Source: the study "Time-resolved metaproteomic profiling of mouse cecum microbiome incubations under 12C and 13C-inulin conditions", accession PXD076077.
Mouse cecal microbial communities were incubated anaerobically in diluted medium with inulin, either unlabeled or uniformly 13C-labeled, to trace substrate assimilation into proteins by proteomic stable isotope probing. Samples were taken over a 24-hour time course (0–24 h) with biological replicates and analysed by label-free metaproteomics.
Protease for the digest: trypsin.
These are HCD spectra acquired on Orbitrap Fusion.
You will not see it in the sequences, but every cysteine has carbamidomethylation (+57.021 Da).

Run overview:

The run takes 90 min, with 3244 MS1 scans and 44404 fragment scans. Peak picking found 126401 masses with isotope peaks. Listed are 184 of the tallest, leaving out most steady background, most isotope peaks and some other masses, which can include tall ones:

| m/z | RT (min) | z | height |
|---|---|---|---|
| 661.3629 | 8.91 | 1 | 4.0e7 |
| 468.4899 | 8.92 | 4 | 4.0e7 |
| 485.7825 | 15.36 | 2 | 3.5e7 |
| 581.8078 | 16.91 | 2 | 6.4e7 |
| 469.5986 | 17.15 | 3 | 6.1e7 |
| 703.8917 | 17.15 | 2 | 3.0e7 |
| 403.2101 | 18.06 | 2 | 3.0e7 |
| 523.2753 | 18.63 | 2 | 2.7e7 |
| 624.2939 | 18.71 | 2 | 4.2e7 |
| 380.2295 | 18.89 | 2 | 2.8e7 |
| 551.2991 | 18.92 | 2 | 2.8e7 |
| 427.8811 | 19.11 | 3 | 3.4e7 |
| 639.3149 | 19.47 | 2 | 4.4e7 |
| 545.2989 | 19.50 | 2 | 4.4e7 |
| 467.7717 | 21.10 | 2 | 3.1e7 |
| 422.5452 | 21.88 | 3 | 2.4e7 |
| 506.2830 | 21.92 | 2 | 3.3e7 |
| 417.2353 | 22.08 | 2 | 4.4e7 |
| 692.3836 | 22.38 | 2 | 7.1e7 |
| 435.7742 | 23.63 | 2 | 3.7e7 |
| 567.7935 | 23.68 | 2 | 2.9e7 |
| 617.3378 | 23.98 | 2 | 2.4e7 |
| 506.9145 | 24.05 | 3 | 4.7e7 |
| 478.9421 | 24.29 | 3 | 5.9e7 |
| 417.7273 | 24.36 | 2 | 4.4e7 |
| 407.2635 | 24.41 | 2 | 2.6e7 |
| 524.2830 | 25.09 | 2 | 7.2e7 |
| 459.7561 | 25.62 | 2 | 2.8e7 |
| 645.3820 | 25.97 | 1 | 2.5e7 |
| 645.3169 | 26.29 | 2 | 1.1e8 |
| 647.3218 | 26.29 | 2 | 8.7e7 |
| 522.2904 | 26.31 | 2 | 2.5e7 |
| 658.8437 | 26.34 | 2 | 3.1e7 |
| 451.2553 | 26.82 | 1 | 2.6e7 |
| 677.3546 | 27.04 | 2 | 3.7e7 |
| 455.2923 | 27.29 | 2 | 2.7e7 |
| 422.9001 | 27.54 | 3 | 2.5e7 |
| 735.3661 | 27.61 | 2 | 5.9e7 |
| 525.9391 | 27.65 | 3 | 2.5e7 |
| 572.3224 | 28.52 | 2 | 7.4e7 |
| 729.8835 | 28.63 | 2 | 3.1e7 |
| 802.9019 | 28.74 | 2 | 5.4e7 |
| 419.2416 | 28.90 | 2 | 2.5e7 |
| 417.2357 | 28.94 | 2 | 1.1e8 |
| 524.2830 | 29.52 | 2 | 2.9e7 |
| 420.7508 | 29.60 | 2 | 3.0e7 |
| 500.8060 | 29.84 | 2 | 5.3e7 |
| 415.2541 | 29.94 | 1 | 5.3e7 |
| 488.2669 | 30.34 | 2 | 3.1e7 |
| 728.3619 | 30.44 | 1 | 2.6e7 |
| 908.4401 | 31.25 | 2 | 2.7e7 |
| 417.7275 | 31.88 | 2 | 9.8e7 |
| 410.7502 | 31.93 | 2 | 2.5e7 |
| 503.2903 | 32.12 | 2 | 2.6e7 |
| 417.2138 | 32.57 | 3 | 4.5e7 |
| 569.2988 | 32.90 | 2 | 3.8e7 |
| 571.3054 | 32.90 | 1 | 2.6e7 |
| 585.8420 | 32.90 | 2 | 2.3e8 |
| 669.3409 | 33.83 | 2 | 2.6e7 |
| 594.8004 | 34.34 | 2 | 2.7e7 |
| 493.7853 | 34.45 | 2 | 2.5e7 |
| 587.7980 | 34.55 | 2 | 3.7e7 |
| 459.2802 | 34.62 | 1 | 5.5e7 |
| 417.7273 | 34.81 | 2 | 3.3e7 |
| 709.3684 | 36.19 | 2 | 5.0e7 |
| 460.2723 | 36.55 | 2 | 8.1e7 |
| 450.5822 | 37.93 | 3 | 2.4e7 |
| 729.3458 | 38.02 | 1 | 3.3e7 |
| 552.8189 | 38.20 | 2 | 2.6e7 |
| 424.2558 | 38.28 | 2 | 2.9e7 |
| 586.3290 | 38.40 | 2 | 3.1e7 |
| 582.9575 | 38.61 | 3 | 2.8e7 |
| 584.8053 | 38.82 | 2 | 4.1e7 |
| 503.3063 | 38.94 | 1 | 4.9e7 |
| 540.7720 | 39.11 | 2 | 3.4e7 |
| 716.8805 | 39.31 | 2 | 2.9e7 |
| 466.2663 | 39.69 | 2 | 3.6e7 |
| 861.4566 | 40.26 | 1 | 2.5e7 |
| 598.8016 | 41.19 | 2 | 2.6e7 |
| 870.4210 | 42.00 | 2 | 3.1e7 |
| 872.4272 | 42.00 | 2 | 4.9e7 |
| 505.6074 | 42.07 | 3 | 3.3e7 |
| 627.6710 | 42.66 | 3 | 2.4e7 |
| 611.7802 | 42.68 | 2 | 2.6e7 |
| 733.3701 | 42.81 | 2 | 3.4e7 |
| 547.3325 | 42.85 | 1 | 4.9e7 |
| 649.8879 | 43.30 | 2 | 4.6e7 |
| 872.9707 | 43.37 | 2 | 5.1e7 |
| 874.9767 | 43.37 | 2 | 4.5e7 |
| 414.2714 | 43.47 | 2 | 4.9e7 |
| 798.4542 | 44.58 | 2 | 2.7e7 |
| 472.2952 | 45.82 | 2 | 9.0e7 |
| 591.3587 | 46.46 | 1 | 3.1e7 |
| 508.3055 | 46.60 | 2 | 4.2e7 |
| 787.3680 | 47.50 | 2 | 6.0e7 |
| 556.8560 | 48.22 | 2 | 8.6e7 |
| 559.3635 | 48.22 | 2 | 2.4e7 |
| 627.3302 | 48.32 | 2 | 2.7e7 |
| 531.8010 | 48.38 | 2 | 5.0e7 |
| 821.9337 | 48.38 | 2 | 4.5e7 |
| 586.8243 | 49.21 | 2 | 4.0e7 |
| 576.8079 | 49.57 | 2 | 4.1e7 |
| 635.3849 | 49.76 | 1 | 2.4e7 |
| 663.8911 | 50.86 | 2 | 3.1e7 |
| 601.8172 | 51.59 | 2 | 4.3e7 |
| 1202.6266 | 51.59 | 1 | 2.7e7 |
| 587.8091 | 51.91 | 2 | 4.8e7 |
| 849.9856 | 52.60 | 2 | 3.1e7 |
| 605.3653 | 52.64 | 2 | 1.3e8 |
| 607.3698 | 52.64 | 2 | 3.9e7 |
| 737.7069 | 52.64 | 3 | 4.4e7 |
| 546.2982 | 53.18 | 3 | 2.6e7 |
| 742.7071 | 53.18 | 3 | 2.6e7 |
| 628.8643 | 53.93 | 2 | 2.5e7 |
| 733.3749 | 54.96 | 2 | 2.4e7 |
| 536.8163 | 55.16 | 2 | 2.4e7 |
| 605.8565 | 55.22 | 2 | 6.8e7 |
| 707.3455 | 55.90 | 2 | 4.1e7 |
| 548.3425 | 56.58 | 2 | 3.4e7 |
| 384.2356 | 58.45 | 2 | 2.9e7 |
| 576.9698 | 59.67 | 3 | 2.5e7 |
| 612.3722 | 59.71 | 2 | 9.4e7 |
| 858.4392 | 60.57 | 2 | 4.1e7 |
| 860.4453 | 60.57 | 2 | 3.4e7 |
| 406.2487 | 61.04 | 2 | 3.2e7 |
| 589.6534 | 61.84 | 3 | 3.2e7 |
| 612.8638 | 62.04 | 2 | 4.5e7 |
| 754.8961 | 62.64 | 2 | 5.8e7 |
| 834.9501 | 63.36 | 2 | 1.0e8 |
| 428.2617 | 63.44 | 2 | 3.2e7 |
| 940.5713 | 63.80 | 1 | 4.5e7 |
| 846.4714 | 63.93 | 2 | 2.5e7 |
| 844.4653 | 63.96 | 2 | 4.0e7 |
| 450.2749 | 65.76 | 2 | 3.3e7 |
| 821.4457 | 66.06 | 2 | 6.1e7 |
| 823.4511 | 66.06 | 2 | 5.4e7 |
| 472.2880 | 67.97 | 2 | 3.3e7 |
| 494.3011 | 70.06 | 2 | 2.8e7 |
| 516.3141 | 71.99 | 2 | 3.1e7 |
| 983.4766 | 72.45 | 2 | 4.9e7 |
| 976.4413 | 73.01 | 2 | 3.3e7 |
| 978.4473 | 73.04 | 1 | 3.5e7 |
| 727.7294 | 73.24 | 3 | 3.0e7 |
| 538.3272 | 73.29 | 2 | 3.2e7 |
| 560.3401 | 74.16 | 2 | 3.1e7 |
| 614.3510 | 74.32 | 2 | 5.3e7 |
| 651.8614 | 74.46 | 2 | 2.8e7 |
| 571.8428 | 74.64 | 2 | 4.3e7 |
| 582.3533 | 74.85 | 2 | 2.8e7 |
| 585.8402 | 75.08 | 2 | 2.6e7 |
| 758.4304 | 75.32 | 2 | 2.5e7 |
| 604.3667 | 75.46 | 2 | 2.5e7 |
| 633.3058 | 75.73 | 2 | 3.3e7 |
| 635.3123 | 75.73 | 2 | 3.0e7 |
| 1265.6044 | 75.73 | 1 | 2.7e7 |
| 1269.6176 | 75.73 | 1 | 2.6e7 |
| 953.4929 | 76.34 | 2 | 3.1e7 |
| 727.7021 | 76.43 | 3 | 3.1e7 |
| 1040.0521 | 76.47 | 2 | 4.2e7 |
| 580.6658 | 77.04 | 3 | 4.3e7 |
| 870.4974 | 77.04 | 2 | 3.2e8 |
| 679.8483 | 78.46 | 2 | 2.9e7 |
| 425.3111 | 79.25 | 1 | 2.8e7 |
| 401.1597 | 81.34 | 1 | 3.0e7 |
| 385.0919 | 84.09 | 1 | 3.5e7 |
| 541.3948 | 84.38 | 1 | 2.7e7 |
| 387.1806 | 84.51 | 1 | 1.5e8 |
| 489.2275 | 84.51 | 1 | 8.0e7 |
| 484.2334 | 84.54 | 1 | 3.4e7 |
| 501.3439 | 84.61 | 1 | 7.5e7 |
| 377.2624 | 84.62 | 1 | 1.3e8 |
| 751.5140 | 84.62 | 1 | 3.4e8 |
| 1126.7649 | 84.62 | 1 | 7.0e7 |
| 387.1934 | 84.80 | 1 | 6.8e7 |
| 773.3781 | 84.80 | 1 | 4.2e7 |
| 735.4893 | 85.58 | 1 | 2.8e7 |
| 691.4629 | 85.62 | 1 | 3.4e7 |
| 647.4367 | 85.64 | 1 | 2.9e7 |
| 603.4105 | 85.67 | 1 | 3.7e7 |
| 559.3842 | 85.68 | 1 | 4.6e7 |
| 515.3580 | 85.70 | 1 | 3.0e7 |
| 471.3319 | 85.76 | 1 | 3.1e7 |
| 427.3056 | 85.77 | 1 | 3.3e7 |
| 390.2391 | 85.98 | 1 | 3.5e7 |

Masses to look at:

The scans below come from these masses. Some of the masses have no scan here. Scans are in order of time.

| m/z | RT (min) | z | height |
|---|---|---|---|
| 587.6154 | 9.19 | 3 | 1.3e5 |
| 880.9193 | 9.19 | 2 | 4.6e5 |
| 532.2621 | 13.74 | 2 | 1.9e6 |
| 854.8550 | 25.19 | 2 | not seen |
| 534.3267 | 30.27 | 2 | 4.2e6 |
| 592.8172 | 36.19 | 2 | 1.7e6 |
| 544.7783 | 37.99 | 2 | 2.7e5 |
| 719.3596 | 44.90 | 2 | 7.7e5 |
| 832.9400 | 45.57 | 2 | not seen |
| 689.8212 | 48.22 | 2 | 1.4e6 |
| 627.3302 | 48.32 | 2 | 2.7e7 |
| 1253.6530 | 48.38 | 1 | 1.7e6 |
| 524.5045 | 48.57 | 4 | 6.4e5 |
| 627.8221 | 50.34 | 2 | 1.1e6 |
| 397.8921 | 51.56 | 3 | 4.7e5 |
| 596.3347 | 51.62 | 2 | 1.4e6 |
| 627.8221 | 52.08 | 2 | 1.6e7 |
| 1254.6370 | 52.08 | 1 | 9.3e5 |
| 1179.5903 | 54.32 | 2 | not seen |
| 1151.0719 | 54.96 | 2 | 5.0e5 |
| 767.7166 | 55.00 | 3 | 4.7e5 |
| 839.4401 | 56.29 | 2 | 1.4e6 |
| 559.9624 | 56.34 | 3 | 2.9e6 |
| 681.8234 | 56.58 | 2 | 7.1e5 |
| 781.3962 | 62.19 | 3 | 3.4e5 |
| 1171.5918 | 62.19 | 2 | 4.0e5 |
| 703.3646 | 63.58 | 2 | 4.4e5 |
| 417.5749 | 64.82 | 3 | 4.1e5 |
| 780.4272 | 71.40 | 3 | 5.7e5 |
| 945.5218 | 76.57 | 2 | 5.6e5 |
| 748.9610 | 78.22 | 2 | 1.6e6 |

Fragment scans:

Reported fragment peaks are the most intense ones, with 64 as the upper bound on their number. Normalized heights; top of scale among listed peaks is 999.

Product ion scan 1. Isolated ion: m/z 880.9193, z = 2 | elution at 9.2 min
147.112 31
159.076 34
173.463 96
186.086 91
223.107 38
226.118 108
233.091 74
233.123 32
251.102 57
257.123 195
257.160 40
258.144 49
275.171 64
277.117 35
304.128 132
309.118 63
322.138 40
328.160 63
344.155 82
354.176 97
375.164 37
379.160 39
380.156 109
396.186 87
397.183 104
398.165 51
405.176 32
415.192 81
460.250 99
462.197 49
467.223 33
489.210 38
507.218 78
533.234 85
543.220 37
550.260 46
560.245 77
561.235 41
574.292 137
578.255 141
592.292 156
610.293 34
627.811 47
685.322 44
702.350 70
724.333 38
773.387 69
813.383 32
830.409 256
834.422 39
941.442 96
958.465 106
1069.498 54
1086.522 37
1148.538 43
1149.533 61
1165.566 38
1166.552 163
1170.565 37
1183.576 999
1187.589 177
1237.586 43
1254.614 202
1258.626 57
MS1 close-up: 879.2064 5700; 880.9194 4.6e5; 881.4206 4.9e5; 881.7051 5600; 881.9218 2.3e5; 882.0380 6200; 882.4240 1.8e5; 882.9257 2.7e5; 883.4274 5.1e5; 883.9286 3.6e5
Best candidate: YSAGQAPQQGAQNGQQK [99%]
Ion assignments:
mz,ion
147.112,y1
159.076,int. SA
186.086,int. GQ
223.107,a2
226.118,int. PQ
233.091,b2-H2O
251.102,b2
257.123,int. QQ
257.160,y2-H2O
258.144,y2-NH3
275.171,y2
304.128,b3-H2O
322.138,b3
328.160,int. AGQA
344.155,int. SAGQ
354.176,int. PQQ
379.160,b4
460.250,y4
489.210,b5-H2O
507.218,b5
550.260,a6
560.245,b6-H2O
574.292,y5
578.255,b6
592.292,y11²⁺
610.293,int. PQQGAQ
627.811,y12²⁺
685.322,y6-NH3
702.350,y6
773.387,y7
813.383,y8-NH3
830.409,y8
941.442,y9-NH3
958.465,y9
1069.498,y10-NH3
1086.522,y10
1166.552,y11-NH3
1183.576,y11
1237.586,y12-NH3
1254.614,y12

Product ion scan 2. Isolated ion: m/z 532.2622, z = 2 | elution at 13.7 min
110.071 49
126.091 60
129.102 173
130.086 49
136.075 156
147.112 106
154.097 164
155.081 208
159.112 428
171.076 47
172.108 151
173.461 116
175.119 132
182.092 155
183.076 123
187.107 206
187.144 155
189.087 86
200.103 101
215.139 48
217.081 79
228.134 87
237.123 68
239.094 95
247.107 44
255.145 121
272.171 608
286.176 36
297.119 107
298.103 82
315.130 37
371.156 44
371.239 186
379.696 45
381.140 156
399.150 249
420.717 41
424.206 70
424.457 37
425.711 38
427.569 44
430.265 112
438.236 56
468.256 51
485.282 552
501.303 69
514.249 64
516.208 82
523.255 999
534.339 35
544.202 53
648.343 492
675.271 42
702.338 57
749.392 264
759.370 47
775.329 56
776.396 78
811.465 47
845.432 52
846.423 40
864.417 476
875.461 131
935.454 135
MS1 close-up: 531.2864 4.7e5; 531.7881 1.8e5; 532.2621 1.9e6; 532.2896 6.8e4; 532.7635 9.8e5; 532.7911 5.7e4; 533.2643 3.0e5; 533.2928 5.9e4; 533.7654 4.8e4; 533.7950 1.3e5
Best candidate: QADTYNVPR [99%]
Ion assignments:
mz,ion
136.075,Imm-Y
172.108,a2
175.119,y1
182.092,b2-H2O
183.076,b2-NH3
189.087,int. DT-CO
200.103,b2
217.081,int. DT
255.145,y2-NH3
272.171,y2
297.119,b3-H2O
298.103,b3-NH3
315.130,b3
371.239,y3
399.150,b4-NH3
468.256,y4-NH3
485.282,y4
523.255,p-H2O²⁺
648.343,y5
675.271,b6-H2O
749.392,y6
775.329,b7-NH3
864.417,y7
935.454,y8
Probably co-isolated: SVVQM[Oxidation]APSVK [z=2] - y1 147.112, b2 187.107, b3 286.176, y4 430.265, y5 501.303, y7 776.396, y8 875.461

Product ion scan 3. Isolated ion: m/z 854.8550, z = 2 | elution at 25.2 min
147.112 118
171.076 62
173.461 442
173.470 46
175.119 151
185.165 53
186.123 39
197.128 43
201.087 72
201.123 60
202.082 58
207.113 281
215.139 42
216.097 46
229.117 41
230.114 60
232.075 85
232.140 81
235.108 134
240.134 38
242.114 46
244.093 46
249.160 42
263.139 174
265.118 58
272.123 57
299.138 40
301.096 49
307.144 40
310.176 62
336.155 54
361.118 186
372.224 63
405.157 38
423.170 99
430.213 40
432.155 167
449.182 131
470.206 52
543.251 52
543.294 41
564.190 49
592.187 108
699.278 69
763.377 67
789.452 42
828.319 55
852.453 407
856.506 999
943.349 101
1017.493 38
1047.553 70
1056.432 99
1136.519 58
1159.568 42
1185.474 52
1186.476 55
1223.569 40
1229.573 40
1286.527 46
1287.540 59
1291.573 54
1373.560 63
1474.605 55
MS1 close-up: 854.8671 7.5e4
Best candidate: AYTSTELDENDCYK [99%]
Ion assignments:
mz,ion
147.112,y1
207.113,a2
235.108,b2
310.176,y2
336.155,b3
470.206,y3
699.278,y5
828.319,y6
943.349,y7
1056.432,y8
1185.474,y9
1186.476,y9 M+1
1286.527,y10
1287.540,y10 M+1
1373.560,y11
1474.605,y12

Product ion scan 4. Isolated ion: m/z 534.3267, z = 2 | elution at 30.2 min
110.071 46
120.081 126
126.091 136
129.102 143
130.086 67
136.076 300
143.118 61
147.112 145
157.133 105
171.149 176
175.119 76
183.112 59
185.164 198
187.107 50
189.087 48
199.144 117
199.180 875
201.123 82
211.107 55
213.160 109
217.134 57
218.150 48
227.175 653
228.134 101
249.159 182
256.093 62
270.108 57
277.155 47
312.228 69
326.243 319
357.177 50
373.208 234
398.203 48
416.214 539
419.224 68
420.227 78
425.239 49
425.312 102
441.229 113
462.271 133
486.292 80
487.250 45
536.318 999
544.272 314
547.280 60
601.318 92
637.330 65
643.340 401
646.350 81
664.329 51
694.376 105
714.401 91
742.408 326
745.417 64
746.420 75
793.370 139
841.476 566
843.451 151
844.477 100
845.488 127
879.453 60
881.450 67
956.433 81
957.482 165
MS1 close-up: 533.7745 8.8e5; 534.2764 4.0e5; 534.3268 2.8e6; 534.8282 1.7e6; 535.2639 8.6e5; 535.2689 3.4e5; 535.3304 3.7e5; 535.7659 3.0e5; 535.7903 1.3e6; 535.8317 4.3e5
Best candidate: IIVVVGAPGDK [99%]
Ion assignments:
mz,ion
129.102,y1-H2O
130.086,y1-NH3
147.112,y1
171.149,int. VV-CO
185.164,int. IV-CO
199.144,int. VV
199.180,a2
213.160,int. IV
227.175,b2
228.134,int. VGA
270.108,int. PGD
312.228,int. IVV
326.243,b3
398.203,y4-H2O
416.214,y4
425.312,b4
487.250,y5
544.272,y6
643.340,y7
742.408,y8
841.476,y9

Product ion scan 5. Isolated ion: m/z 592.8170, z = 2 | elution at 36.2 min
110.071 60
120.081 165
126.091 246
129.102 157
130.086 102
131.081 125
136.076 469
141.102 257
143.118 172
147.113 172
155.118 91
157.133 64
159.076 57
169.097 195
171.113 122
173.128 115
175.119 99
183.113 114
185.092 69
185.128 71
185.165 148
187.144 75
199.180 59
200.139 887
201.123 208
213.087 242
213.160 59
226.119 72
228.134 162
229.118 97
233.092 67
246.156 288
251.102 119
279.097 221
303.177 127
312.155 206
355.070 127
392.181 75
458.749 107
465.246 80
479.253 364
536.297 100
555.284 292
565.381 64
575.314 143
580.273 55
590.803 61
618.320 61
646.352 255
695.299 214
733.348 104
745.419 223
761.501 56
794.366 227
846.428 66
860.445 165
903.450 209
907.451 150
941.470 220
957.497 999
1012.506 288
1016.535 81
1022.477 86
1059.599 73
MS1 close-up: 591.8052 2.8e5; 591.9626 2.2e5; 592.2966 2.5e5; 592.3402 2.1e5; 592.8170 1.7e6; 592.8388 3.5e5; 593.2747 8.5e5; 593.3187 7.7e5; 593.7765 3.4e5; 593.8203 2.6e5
Best candidate: unidentified

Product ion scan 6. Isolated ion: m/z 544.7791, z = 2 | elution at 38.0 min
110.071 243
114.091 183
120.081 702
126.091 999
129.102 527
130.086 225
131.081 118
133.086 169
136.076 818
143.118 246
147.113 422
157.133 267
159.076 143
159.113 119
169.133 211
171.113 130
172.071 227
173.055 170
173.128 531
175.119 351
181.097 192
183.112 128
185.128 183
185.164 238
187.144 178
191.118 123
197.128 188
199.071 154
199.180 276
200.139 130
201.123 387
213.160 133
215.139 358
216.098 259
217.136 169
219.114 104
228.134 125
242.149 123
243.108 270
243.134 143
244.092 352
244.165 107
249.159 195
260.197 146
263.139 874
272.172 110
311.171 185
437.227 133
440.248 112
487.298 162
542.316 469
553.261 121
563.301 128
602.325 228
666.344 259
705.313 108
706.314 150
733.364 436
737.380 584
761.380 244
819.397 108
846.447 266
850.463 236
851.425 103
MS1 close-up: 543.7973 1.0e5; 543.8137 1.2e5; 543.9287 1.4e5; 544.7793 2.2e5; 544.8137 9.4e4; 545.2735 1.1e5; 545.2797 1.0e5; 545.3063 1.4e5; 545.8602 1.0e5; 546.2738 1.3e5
Best candidate: GNALMDLAQR [85%]; none of these [15%]
Ion assignments:
mz,ion
172.071,b2
175.119,y1
243.108,b3
487.298,y4
602.325,y5
733.364,y6
846.447,y7

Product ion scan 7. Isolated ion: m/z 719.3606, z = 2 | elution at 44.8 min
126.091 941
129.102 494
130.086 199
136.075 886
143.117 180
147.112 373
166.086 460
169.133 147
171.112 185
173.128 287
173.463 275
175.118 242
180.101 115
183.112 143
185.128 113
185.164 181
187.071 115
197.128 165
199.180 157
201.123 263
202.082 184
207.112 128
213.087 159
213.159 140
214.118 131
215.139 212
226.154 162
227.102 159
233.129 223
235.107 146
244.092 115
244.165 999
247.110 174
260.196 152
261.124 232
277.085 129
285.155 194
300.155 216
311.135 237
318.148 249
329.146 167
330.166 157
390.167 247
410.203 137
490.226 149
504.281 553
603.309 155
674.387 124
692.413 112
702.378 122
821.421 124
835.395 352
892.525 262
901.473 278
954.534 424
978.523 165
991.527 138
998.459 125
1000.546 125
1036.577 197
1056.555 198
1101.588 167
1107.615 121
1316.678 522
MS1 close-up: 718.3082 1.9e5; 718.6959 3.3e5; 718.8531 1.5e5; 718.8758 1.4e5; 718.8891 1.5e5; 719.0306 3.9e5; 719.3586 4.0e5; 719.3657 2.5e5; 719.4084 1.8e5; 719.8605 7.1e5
Best candidate: LGEM[Oxidation]GLM[Oxidation]GIPYPK [99%]
Ion assignments:
mz,ion
129.102,y1-H2O
130.086,y1-NH3
136.075,Imm-Y
143.117,a2
147.112,y1
171.112,b2
226.154,y2-H2O
244.165,y2
300.155,b3
318.148,int. M[Oxidation]GL
504.281,y4
674.387,y6
821.421,y7
991.527,y9

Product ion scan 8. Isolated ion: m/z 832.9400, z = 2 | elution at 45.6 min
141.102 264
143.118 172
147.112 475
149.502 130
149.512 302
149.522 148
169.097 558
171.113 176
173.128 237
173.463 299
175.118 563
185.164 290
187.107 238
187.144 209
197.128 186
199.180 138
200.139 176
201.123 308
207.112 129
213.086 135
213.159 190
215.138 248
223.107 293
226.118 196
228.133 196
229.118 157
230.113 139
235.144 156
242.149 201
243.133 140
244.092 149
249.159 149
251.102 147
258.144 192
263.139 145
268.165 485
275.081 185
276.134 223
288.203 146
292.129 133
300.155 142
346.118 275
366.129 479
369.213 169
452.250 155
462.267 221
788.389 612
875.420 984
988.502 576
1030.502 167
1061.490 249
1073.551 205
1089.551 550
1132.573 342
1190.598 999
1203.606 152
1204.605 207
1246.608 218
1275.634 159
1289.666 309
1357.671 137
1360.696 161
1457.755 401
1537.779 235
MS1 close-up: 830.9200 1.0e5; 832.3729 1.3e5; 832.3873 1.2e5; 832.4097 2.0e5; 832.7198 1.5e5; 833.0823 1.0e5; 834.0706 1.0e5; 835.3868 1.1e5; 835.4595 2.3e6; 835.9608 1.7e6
Best candidate: unknown

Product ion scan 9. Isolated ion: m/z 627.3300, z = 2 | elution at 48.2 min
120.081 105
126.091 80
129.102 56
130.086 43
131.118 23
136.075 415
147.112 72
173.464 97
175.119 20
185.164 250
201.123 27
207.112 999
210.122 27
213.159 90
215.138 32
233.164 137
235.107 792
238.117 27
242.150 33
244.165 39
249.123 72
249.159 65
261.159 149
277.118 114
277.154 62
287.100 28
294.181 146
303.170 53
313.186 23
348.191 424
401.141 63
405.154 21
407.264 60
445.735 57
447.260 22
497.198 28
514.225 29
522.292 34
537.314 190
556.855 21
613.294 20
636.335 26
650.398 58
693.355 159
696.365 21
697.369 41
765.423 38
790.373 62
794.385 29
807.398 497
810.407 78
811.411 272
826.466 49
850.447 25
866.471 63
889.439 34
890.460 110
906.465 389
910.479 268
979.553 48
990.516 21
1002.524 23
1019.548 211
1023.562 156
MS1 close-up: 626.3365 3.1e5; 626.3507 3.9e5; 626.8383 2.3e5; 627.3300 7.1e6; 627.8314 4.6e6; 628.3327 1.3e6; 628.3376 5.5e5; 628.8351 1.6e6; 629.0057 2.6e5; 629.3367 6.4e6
Best candidate: AYLVNGNDIFK [99%]
Ion assignments:
mz,ion
120.081,Imm-F
129.102,y1-H2O
130.086,y1-NH3
136.075,Imm-Y
147.112,y1
185.164,int. LV-CO
207.112,a2
213.159,int. LV
233.164,int. IF-CO
235.107,b2
261.159,int. IF
277.154,y2-NH3
287.100,int. GND
294.181,y2
348.191,b3
401.141,int. NGND
407.264,y3
447.260,b4
522.292,y4
636.335,y5
693.355,y6
790.373,y7-NH3
807.398,y7
889.439,y8-NH3
906.465,y8
1002.524,y9-NH3
1019.548,y9

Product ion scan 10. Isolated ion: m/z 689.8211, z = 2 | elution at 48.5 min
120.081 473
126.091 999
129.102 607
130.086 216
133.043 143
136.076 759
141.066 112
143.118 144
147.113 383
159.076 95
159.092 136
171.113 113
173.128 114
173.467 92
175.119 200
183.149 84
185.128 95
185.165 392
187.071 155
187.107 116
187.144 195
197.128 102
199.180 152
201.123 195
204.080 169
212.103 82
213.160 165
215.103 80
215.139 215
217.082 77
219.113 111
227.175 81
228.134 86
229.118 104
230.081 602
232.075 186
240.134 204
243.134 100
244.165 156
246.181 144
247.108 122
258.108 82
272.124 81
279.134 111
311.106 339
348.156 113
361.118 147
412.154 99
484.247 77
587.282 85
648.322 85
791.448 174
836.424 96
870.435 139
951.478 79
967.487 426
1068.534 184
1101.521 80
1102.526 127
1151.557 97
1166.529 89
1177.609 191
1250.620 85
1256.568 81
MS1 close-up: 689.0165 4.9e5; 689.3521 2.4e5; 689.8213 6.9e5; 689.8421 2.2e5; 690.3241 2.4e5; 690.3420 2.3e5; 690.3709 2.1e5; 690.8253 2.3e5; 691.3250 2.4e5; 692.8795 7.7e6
Best candidate: YM[Oxidation]TPGGIFDAYK [90%]
Ion assignments:
mz,ion
120.081,Imm-F
129.102,y1-H2O
130.086,y1-NH3
136.076,Imm-Y
147.113,y1
212.103,int. PGG
228.134,int. GGI
247.108,b2-CH4SO
311.106,b2
348.156,b3-CH4SO
412.154,b3
484.247,y9²⁺
587.282,int. PGGIFD
870.435,y8
967.487,y9
1068.534,y10

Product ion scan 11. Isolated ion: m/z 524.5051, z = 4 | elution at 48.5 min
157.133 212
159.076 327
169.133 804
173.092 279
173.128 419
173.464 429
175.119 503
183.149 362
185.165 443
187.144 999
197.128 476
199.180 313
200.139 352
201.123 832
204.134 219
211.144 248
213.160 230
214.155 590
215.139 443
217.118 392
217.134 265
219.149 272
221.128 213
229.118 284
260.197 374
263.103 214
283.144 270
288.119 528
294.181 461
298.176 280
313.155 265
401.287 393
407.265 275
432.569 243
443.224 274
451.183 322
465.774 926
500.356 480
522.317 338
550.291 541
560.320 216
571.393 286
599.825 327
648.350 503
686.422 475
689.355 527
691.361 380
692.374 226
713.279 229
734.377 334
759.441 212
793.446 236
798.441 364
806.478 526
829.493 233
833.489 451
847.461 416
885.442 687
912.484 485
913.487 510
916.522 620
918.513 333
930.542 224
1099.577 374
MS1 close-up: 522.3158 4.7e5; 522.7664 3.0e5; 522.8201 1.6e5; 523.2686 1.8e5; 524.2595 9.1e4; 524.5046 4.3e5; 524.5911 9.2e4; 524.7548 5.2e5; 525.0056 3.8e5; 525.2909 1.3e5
Best candidate: TGEYFDSPVTIGHMHYLK [99%]
Ion assignments:
mz,ion
159.076,b2
260.197,y2
288.119,b3
298.176,int. PVT
432.569,y11³⁺
443.224,y7²⁺
451.183,b4
550.291,y9²⁺
560.320,y4
599.825,y10²⁺
648.350,y11²⁺
691.361,y5
713.279,b6
885.442,y7
1099.577,y9

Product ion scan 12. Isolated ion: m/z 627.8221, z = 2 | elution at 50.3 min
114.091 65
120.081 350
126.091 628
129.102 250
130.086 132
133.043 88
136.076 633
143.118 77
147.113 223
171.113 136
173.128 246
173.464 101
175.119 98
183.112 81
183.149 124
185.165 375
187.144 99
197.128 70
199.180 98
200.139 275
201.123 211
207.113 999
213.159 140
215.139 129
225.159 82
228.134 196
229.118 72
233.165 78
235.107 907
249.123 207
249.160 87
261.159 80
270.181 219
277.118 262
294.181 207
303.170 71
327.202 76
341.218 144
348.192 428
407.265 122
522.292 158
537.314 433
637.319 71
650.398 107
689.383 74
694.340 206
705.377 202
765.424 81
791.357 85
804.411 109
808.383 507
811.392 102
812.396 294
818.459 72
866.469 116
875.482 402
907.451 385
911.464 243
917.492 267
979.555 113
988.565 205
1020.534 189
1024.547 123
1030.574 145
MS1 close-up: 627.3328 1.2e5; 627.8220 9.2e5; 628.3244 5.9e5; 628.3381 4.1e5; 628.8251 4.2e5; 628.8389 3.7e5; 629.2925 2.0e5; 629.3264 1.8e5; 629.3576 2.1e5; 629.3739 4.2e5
Compared with scan 9, this peptide measures about 0.98 Da heavier. The peaks in common include scan 9's b2, b3, y1, y2, y3 and y4. Moved by the same mass: scan 9's y5 to 637.319, y6 to 694.340, y7 to 808.383, y8 to 907.451, y9 to 1020.534.
Best candidate: AYLVNGN[Deamidated]DIFK [99%]
Ion assignments:
mz,ion
120.081,Imm-F
129.102,y1-H2O
130.086,y1-NH3
136.076,Imm-Y
147.113,y1
185.165,int. LV-CO
201.123,int. DI-CO
207.113,a2
213.159,int. LV
229.118,int. DI
233.165,int. IF-CO
235.107,b2
261.159,int. IF
294.181,y2
327.202,int. LVN
348.192,b3
407.265,y3
522.292,y4
637.319,y5
694.340,y6
791.357,y7-NH3
808.383,y7
907.451,y8
1020.534,y9

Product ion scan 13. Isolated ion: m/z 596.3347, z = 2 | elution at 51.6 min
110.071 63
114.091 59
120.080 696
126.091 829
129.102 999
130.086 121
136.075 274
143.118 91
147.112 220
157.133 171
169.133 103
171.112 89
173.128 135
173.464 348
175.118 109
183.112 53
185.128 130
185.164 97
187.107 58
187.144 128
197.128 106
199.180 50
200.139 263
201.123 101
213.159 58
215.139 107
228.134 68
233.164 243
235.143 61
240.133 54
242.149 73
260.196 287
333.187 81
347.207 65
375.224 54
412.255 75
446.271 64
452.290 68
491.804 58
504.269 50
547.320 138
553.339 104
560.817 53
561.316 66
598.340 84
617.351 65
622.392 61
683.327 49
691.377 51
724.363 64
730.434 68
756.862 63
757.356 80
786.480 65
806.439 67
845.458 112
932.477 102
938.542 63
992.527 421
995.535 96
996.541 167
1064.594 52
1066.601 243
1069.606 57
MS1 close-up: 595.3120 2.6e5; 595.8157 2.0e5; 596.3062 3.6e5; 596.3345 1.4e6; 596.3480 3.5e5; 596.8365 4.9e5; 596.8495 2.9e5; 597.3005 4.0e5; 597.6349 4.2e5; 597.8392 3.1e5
Best candidate: AKFDILEDLK [99%]
Ion assignments:
mz,ion
120.080,Imm-F
129.102,y1-H2O
130.086,y1-NH3
147.112,y1
183.112,b2-NH3
200.139,b2
260.196,y2
347.207,b3
375.224,y3
504.269,y4
560.817,y9²⁺
561.316,y9²⁺ M+1
617.351,y5
730.434,y6
845.458,y7
932.477,b8
992.527,y8

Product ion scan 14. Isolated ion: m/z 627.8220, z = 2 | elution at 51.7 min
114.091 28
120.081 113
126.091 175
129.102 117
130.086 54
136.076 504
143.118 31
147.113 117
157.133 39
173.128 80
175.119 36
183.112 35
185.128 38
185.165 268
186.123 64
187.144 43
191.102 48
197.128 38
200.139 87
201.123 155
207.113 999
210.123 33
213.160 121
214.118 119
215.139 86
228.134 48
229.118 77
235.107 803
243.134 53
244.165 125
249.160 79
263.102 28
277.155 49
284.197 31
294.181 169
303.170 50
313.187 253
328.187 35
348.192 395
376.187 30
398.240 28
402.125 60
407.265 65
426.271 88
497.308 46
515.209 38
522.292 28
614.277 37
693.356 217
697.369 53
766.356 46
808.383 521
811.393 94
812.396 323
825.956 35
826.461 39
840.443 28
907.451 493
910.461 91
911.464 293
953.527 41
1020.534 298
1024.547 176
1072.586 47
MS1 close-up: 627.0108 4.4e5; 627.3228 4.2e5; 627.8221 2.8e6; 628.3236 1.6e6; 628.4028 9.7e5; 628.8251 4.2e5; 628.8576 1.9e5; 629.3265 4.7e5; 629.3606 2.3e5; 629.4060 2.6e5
Same precursor as scan 12. A modification may sit on another residue here, which would move the fragments between the two sites. The peaks in common include that scan's b3, y1, y2, y3, y4, y7, y8 and y9.
Best candidate: AYLVN[Deamidated]GNDIFK [99%]
Ion assignments:
mz,ion
120.081,Imm-F
129.102,y1-H2O
130.086,y1-NH3
136.076,Imm-Y
147.113,y1
185.165,int. LV-CO
201.123,int. DI-CO
207.113,a2
213.160,int. LV
229.118,int. DI
235.107,b2
277.155,y2-NH3
294.181,y2
328.187,int. LVN[Deamidated]
348.192,b3
376.187,int. DIF
402.125,int. N[Deamidated]GND
407.265,y3
522.292,y4
693.356,y6
808.383,y7
907.451,y8
1020.534,y9

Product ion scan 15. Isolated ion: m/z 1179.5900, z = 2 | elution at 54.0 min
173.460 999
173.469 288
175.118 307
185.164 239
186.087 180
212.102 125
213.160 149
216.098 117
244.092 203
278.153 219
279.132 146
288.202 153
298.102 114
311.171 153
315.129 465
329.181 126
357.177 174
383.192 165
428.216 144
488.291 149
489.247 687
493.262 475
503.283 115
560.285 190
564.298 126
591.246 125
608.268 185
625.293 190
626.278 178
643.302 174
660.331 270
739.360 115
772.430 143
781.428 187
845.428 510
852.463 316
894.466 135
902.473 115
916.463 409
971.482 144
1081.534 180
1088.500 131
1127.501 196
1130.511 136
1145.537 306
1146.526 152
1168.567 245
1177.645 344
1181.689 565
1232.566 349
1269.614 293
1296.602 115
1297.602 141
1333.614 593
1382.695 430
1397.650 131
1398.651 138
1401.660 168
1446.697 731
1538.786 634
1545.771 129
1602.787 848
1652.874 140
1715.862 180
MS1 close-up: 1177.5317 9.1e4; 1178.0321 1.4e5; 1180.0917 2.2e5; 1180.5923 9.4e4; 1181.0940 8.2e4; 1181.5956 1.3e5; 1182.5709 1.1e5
Best candidate: ANEINTIGVLTSGGDAPGM[Oxidation]NAAIR [98%]
Ion assignments:
mz,ion
175.118,y1
186.087,b2
244.092,int. GDA
288.202,y2
298.102,b3-NH3
311.171,int. INT-H2O
315.129,b3
329.181,int. INT
357.177,int. NEI
428.216,b4
608.268,y13-NH3²⁺
625.293,b6-H2O
626.278,b6-NH3
643.302,b6
739.360,b7-NH3
781.428,y8-CH4SO
845.428,y8
852.463,y9-CH4SO
894.466,b9-H2O
916.463,y9
1081.534,y12-CH4SO
1145.537,y12
1168.567,y13-CH4SO
1232.566,y13
1269.614,y14-CH4SO
1333.614,y14
1382.695,y15-CH4SO
1446.697,y15
1538.786,y17-CH4SO
1545.771,y16
1602.787,y17
1715.862,y18

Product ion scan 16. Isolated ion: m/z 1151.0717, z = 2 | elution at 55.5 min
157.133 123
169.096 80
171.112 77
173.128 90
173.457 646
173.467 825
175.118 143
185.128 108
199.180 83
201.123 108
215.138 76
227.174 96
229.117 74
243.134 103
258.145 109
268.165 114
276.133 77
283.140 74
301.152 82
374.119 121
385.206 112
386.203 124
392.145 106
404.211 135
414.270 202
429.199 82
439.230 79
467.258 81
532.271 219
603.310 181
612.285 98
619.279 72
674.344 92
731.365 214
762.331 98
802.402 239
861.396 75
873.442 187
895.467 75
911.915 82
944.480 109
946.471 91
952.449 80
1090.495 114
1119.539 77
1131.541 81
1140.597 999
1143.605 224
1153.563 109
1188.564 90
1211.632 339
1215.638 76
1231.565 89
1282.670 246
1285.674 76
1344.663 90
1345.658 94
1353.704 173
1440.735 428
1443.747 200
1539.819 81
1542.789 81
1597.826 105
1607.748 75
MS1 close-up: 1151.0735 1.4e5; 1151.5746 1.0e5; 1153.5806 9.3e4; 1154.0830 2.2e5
Best candidate: AIEDEFGVSAAAPVAAAGAAGAGAEK [99%]
Ion assignments:
mz,ion
157.133,a2
169.096,int. AP
171.112,int. VA
185.128,b2
215.138,int. IE-CO
243.134,int. IE
258.145,y2-H2O
268.165,int. APV
301.152,int. SAAA
374.119,int. EDE
386.203,y4-H2O
392.145,int. DEF
404.211,y4
429.199,b4
467.258,int. PVAAAG
532.271,y6
603.310,y7
674.344,y8
731.365,y9
762.331,b7
802.402,y10
861.396,b8
873.442,y11
944.480,y12
1090.495,b11
1140.597,y14
1211.632,y15
1282.670,y16
1353.704,y17
1440.735,y18
1539.819,y19

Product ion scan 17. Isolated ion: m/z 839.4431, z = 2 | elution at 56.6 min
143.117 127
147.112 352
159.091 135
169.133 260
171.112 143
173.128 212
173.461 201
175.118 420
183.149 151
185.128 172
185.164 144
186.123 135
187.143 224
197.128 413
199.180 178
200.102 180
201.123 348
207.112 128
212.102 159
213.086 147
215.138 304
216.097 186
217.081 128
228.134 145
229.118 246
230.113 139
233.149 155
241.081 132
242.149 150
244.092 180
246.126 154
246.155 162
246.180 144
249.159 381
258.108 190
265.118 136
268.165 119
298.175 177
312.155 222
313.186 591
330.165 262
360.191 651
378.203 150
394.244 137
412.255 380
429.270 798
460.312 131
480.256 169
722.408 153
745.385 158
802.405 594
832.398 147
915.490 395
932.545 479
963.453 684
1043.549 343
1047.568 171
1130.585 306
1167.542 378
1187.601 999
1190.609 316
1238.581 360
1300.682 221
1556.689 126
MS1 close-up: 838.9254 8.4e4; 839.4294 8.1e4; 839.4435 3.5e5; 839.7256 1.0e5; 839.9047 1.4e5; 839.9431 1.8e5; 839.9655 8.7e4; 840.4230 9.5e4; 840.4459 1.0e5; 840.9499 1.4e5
Best candidate: ITYIGSGALGGLAEEAR [99%]
Ion assignments:
mz,ion
175.118,y1
187.143,a2
197.128,b2-H2O
215.138,b2
216.097,int. SGA
228.134,int. LGG
242.149,int. GAL
246.155,y2
360.191,b3-H2O
378.203,b3
745.385,y7
802.405,y8
915.490,y9
1043.549,y11
1130.585,y12
1187.601,y13
1300.682,y14

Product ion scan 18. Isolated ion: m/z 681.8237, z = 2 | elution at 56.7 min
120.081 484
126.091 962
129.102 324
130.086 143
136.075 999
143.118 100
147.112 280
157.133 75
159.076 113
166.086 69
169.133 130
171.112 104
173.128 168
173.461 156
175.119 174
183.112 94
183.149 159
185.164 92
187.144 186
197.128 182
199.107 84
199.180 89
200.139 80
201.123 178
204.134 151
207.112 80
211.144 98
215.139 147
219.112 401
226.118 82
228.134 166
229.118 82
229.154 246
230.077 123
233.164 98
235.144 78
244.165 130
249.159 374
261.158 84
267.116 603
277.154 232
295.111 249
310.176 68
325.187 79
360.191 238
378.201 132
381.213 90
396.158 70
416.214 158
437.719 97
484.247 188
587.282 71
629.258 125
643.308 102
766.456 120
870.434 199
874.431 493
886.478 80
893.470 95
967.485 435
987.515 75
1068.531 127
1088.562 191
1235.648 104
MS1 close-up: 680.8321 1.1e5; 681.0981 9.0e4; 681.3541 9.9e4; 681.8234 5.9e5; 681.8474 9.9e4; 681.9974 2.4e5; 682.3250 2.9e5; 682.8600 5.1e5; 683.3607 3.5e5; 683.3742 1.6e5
Compared with scan 10, the neutral mass is about 15.99 Da lighter. The peaks in common include that scan's y1, y8, y9, y9²⁺ and y10. Moved by the same mass: scan 10's b2 to 295.111, b3 to 396.158.
Best candidate: YMTPGGIFDAYK [99%]
Ion assignments:
mz,ion
120.081,Imm-F
129.102,y1-H2O
130.086,y1-NH3
136.075,Imm-Y
147.112,y1
228.134,int. GGI
267.116,a2
295.111,b2
310.176,y2
325.187,int. PGGI
381.213,y3
396.158,b3
484.247,y9²⁺
587.282,int. PGGIFD
643.308,y5
870.434,y8
967.485,y9
1068.531,y10

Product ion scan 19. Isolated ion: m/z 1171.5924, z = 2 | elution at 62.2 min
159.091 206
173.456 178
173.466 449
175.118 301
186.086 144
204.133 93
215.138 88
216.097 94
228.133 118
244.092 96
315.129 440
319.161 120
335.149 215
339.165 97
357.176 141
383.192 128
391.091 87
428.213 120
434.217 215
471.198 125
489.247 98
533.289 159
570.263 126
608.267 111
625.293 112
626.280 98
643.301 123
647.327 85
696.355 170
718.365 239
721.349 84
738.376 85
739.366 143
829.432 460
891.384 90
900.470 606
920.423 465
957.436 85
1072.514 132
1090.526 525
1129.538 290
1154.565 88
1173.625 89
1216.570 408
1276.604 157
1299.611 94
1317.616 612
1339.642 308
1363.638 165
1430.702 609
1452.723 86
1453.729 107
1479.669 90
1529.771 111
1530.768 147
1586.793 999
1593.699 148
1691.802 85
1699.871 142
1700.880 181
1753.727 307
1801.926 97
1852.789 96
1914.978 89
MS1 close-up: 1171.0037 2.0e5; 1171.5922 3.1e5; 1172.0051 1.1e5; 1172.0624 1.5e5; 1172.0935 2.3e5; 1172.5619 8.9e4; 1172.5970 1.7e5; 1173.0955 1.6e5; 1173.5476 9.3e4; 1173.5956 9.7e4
Relative to scan 15, this peptide measures about 16.00 Da lighter. Shared peaks include that scan's b2, b3, b4, b6 and y1. Moved by the same mass: that scan's y8 to 829.432, y9 to 900.470, y12 to 1129.538, y13 to 1216.570, y14 to 1317.616.
Best candidate: ANEINTIGVLTSGGDAPGMNAAIR [99%]
Ion assignments:
mz,ion
175.118,y1
186.086,b2
215.138,int. TI
216.097,int. NT
228.133,int. IN
244.092,int. NE
315.129,b3
339.165,int. NEI-H2O
357.176,int. NEI
428.213,b4
471.198,int. PGMNA
625.293,b6-H2O
626.280,b6-NH3
643.301,b6
738.376,b7-H2O
739.366,b7-NH3
829.432,y8
900.470,y9
1072.514,y11
1129.538,y12
1216.570,y13
1299.611,y14-H2O
1317.616,y14
1430.702,y15
1529.771,y16
1530.768,y16 M+1
1586.793,y17
1699.871,y18
1700.880,y18 M+1
1914.978,y20
Probably co-isolated: GSWGTVCDDSWGISDANVVCR [z=2] - y2 335.149, y3 434.217, y5 647.327, y6 718.365, y8 920.423, y10 1090.526, y11 1276.604, y12 1363.638, y14 1593.699, y15 1753.727, y16 1852.789

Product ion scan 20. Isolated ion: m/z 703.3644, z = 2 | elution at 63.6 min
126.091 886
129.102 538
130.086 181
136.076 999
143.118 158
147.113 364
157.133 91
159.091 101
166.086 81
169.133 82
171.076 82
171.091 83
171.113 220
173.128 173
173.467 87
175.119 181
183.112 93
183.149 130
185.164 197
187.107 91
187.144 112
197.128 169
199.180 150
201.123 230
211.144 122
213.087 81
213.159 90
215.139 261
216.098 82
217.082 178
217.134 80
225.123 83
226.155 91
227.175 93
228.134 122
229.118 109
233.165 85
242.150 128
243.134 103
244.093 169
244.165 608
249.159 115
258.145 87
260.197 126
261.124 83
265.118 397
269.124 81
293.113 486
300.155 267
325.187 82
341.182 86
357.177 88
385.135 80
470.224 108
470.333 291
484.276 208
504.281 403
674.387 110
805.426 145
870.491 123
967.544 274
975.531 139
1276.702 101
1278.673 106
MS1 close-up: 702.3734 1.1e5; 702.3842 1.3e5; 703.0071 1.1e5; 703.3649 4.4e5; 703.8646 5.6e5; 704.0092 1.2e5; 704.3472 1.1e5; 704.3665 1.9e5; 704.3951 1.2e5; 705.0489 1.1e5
Compared with scan 7, the neutral mass is about 31.99 Da lighter. The peaks in common include that scan's b2, b3, y1, y2, y4 and y6.
Best candidate: LGEMGLMGIPYPK [99%]
Ion assignments:
mz,ion
129.102,y1-H2O
130.086,y1-NH3
136.076,Imm-Y
143.118,a2
147.113,y1
171.113,b2
226.155,y2-H2O
244.165,y2
300.155,b3
504.281,y4
674.387,y6
805.426,y7
975.531,y9

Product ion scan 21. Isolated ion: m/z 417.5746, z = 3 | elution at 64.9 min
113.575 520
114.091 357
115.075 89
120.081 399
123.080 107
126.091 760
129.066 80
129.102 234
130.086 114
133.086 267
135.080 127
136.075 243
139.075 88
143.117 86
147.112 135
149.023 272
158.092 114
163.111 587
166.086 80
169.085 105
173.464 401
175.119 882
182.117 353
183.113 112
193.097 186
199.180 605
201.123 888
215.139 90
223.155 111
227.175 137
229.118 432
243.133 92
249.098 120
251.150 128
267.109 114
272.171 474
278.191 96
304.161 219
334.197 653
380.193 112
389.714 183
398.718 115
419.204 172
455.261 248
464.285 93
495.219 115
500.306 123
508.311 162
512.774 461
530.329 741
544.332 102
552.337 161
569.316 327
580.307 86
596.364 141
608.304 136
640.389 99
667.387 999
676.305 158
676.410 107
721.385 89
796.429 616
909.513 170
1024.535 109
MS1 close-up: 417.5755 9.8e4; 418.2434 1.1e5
Best candidate: not identified

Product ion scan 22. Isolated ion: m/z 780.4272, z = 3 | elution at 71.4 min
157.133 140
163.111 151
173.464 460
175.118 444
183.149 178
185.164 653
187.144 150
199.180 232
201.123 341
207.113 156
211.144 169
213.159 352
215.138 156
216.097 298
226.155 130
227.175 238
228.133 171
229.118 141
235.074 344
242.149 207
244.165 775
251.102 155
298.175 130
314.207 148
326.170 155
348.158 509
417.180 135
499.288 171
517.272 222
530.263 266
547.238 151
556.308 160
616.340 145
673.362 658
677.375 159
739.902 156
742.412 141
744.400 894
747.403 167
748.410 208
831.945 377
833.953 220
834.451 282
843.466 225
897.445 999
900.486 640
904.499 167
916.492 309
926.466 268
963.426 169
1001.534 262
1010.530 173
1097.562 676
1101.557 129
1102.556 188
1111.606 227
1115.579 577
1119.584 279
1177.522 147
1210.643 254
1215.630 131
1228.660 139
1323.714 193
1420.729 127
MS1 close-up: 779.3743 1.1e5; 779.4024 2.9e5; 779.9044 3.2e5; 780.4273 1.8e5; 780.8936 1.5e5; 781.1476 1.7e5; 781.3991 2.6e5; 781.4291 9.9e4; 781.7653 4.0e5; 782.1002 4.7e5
Best candidate: LVTNATALQQAINTGVAGVNIDR [99%]
Ion assignments:
mz,ion
175.118,y1
185.164,a2
213.159,b2
228.133,int. GVA
314.207,b3
499.288,b5
517.272,y4
616.340,y5
673.362,y6
744.400,y7
843.466,y8
900.486,y9
1001.534,y10
1097.562,y11-H2O
1111.606,b11
1115.579,y11
1210.643,y12-H2O
1228.660,y12

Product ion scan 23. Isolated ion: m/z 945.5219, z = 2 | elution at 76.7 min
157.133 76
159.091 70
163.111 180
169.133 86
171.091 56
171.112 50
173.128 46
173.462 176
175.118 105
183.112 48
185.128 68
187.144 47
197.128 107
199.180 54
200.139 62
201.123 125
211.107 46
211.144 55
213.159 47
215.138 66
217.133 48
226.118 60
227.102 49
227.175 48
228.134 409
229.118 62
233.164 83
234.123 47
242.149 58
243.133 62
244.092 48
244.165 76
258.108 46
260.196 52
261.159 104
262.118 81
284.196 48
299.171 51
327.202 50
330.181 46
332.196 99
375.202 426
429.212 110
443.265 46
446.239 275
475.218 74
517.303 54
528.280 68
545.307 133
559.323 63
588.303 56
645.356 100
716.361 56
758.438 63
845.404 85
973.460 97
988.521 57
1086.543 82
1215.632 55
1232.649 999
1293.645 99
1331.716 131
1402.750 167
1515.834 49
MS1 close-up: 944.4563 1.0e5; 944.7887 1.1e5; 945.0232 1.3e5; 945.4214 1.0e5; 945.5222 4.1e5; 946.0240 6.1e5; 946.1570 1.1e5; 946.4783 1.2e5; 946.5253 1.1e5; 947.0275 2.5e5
Best candidate: INFIAVPFTEIQEQIK [99%]
Ion assignments:
mz,ion
157.133,int. IA-CO
169.133,int. VP-CO
171.112,int. AV
185.128,int. IA
197.128,int. VP
200.139,a2
211.107,b2-NH3
215.138,int. EI-CO
228.134,b2
233.164,int. FI-CO
234.123,int. NF-CO
242.149,int. IQ
243.133,int. EI
258.108,int. QE
260.196,y2
261.159,int. FI
262.118,int. NF
284.196,int. IAV
332.196,int. FIA
375.202,b3
446.239,int. NFIA
475.218,int. PFTE
517.303,y4
559.323,b5
588.303,int. PFTEI
645.356,y5
716.361,int. PFTEIQ
758.438,y6
988.521,y8
1215.632,y10-NH3
1232.649,y10
1331.716,y11
1402.750,y12
1515.834,y13

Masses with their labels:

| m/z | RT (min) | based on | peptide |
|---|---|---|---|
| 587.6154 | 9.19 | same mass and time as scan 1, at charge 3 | YSAGQAPQQGAQNGQQK |
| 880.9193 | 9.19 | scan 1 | YSAGQAPQQGAQNGQQK |
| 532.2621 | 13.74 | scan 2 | QADTYNVPR |
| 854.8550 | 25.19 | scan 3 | AYTSTELDENDCYK |
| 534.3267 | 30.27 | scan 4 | IIVVVGAPGDK |
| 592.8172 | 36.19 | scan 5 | no label |
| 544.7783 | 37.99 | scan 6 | GNALMDLAQR |
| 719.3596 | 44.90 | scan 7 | LGEM[Oxidation]GLM[Oxidation]GIPYPK |
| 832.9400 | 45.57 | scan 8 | no label |
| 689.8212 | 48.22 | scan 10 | YM[Oxidation]TPGGIFDAYK |
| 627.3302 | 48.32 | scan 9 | AYLVNGNDIFK |
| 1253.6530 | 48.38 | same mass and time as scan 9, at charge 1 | AYLVNGNDIFK |
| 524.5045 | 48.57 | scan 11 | TGEYFDSPVTIGHMHYLK |
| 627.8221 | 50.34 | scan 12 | AYLVNGN[Deamidated]DIFK |
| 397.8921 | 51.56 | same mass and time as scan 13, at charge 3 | AKFDILEDLK |
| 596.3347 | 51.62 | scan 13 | AKFDILEDLK |
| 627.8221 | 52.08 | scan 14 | AYLVN[Deamidated]GNDIFK |
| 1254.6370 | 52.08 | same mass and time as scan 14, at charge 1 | AYLVN[Deamidated]GNDIFK |
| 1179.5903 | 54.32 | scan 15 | ANEINTIGVLTSGGDAPGM[Oxidation]NAAIR |
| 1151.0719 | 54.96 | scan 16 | AIEDEFGVSAAAPVAAAGAAGAGAEK |
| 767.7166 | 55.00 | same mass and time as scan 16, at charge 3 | AIEDEFGVSAAAPVAAAGAAGAGAEK |
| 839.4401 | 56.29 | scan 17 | ITYIGSGALGGLAEEAR |
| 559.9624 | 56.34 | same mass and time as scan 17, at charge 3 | ITYIGSGALGGLAEEAR |
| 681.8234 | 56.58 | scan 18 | YMTPGGIFDAYK |
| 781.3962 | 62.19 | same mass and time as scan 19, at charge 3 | ANEINTIGVLTSGGDAPGMNAAIR |
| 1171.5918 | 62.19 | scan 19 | ANEINTIGVLTSGGDAPGMNAAIR |
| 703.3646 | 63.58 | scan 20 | LGEMGLMGIPYPK |
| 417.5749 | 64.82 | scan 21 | no label |
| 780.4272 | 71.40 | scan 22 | LVTNATALQQAINTGVAGVNIDR |
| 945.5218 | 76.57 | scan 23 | INFIAVPFTEIQEQIK |
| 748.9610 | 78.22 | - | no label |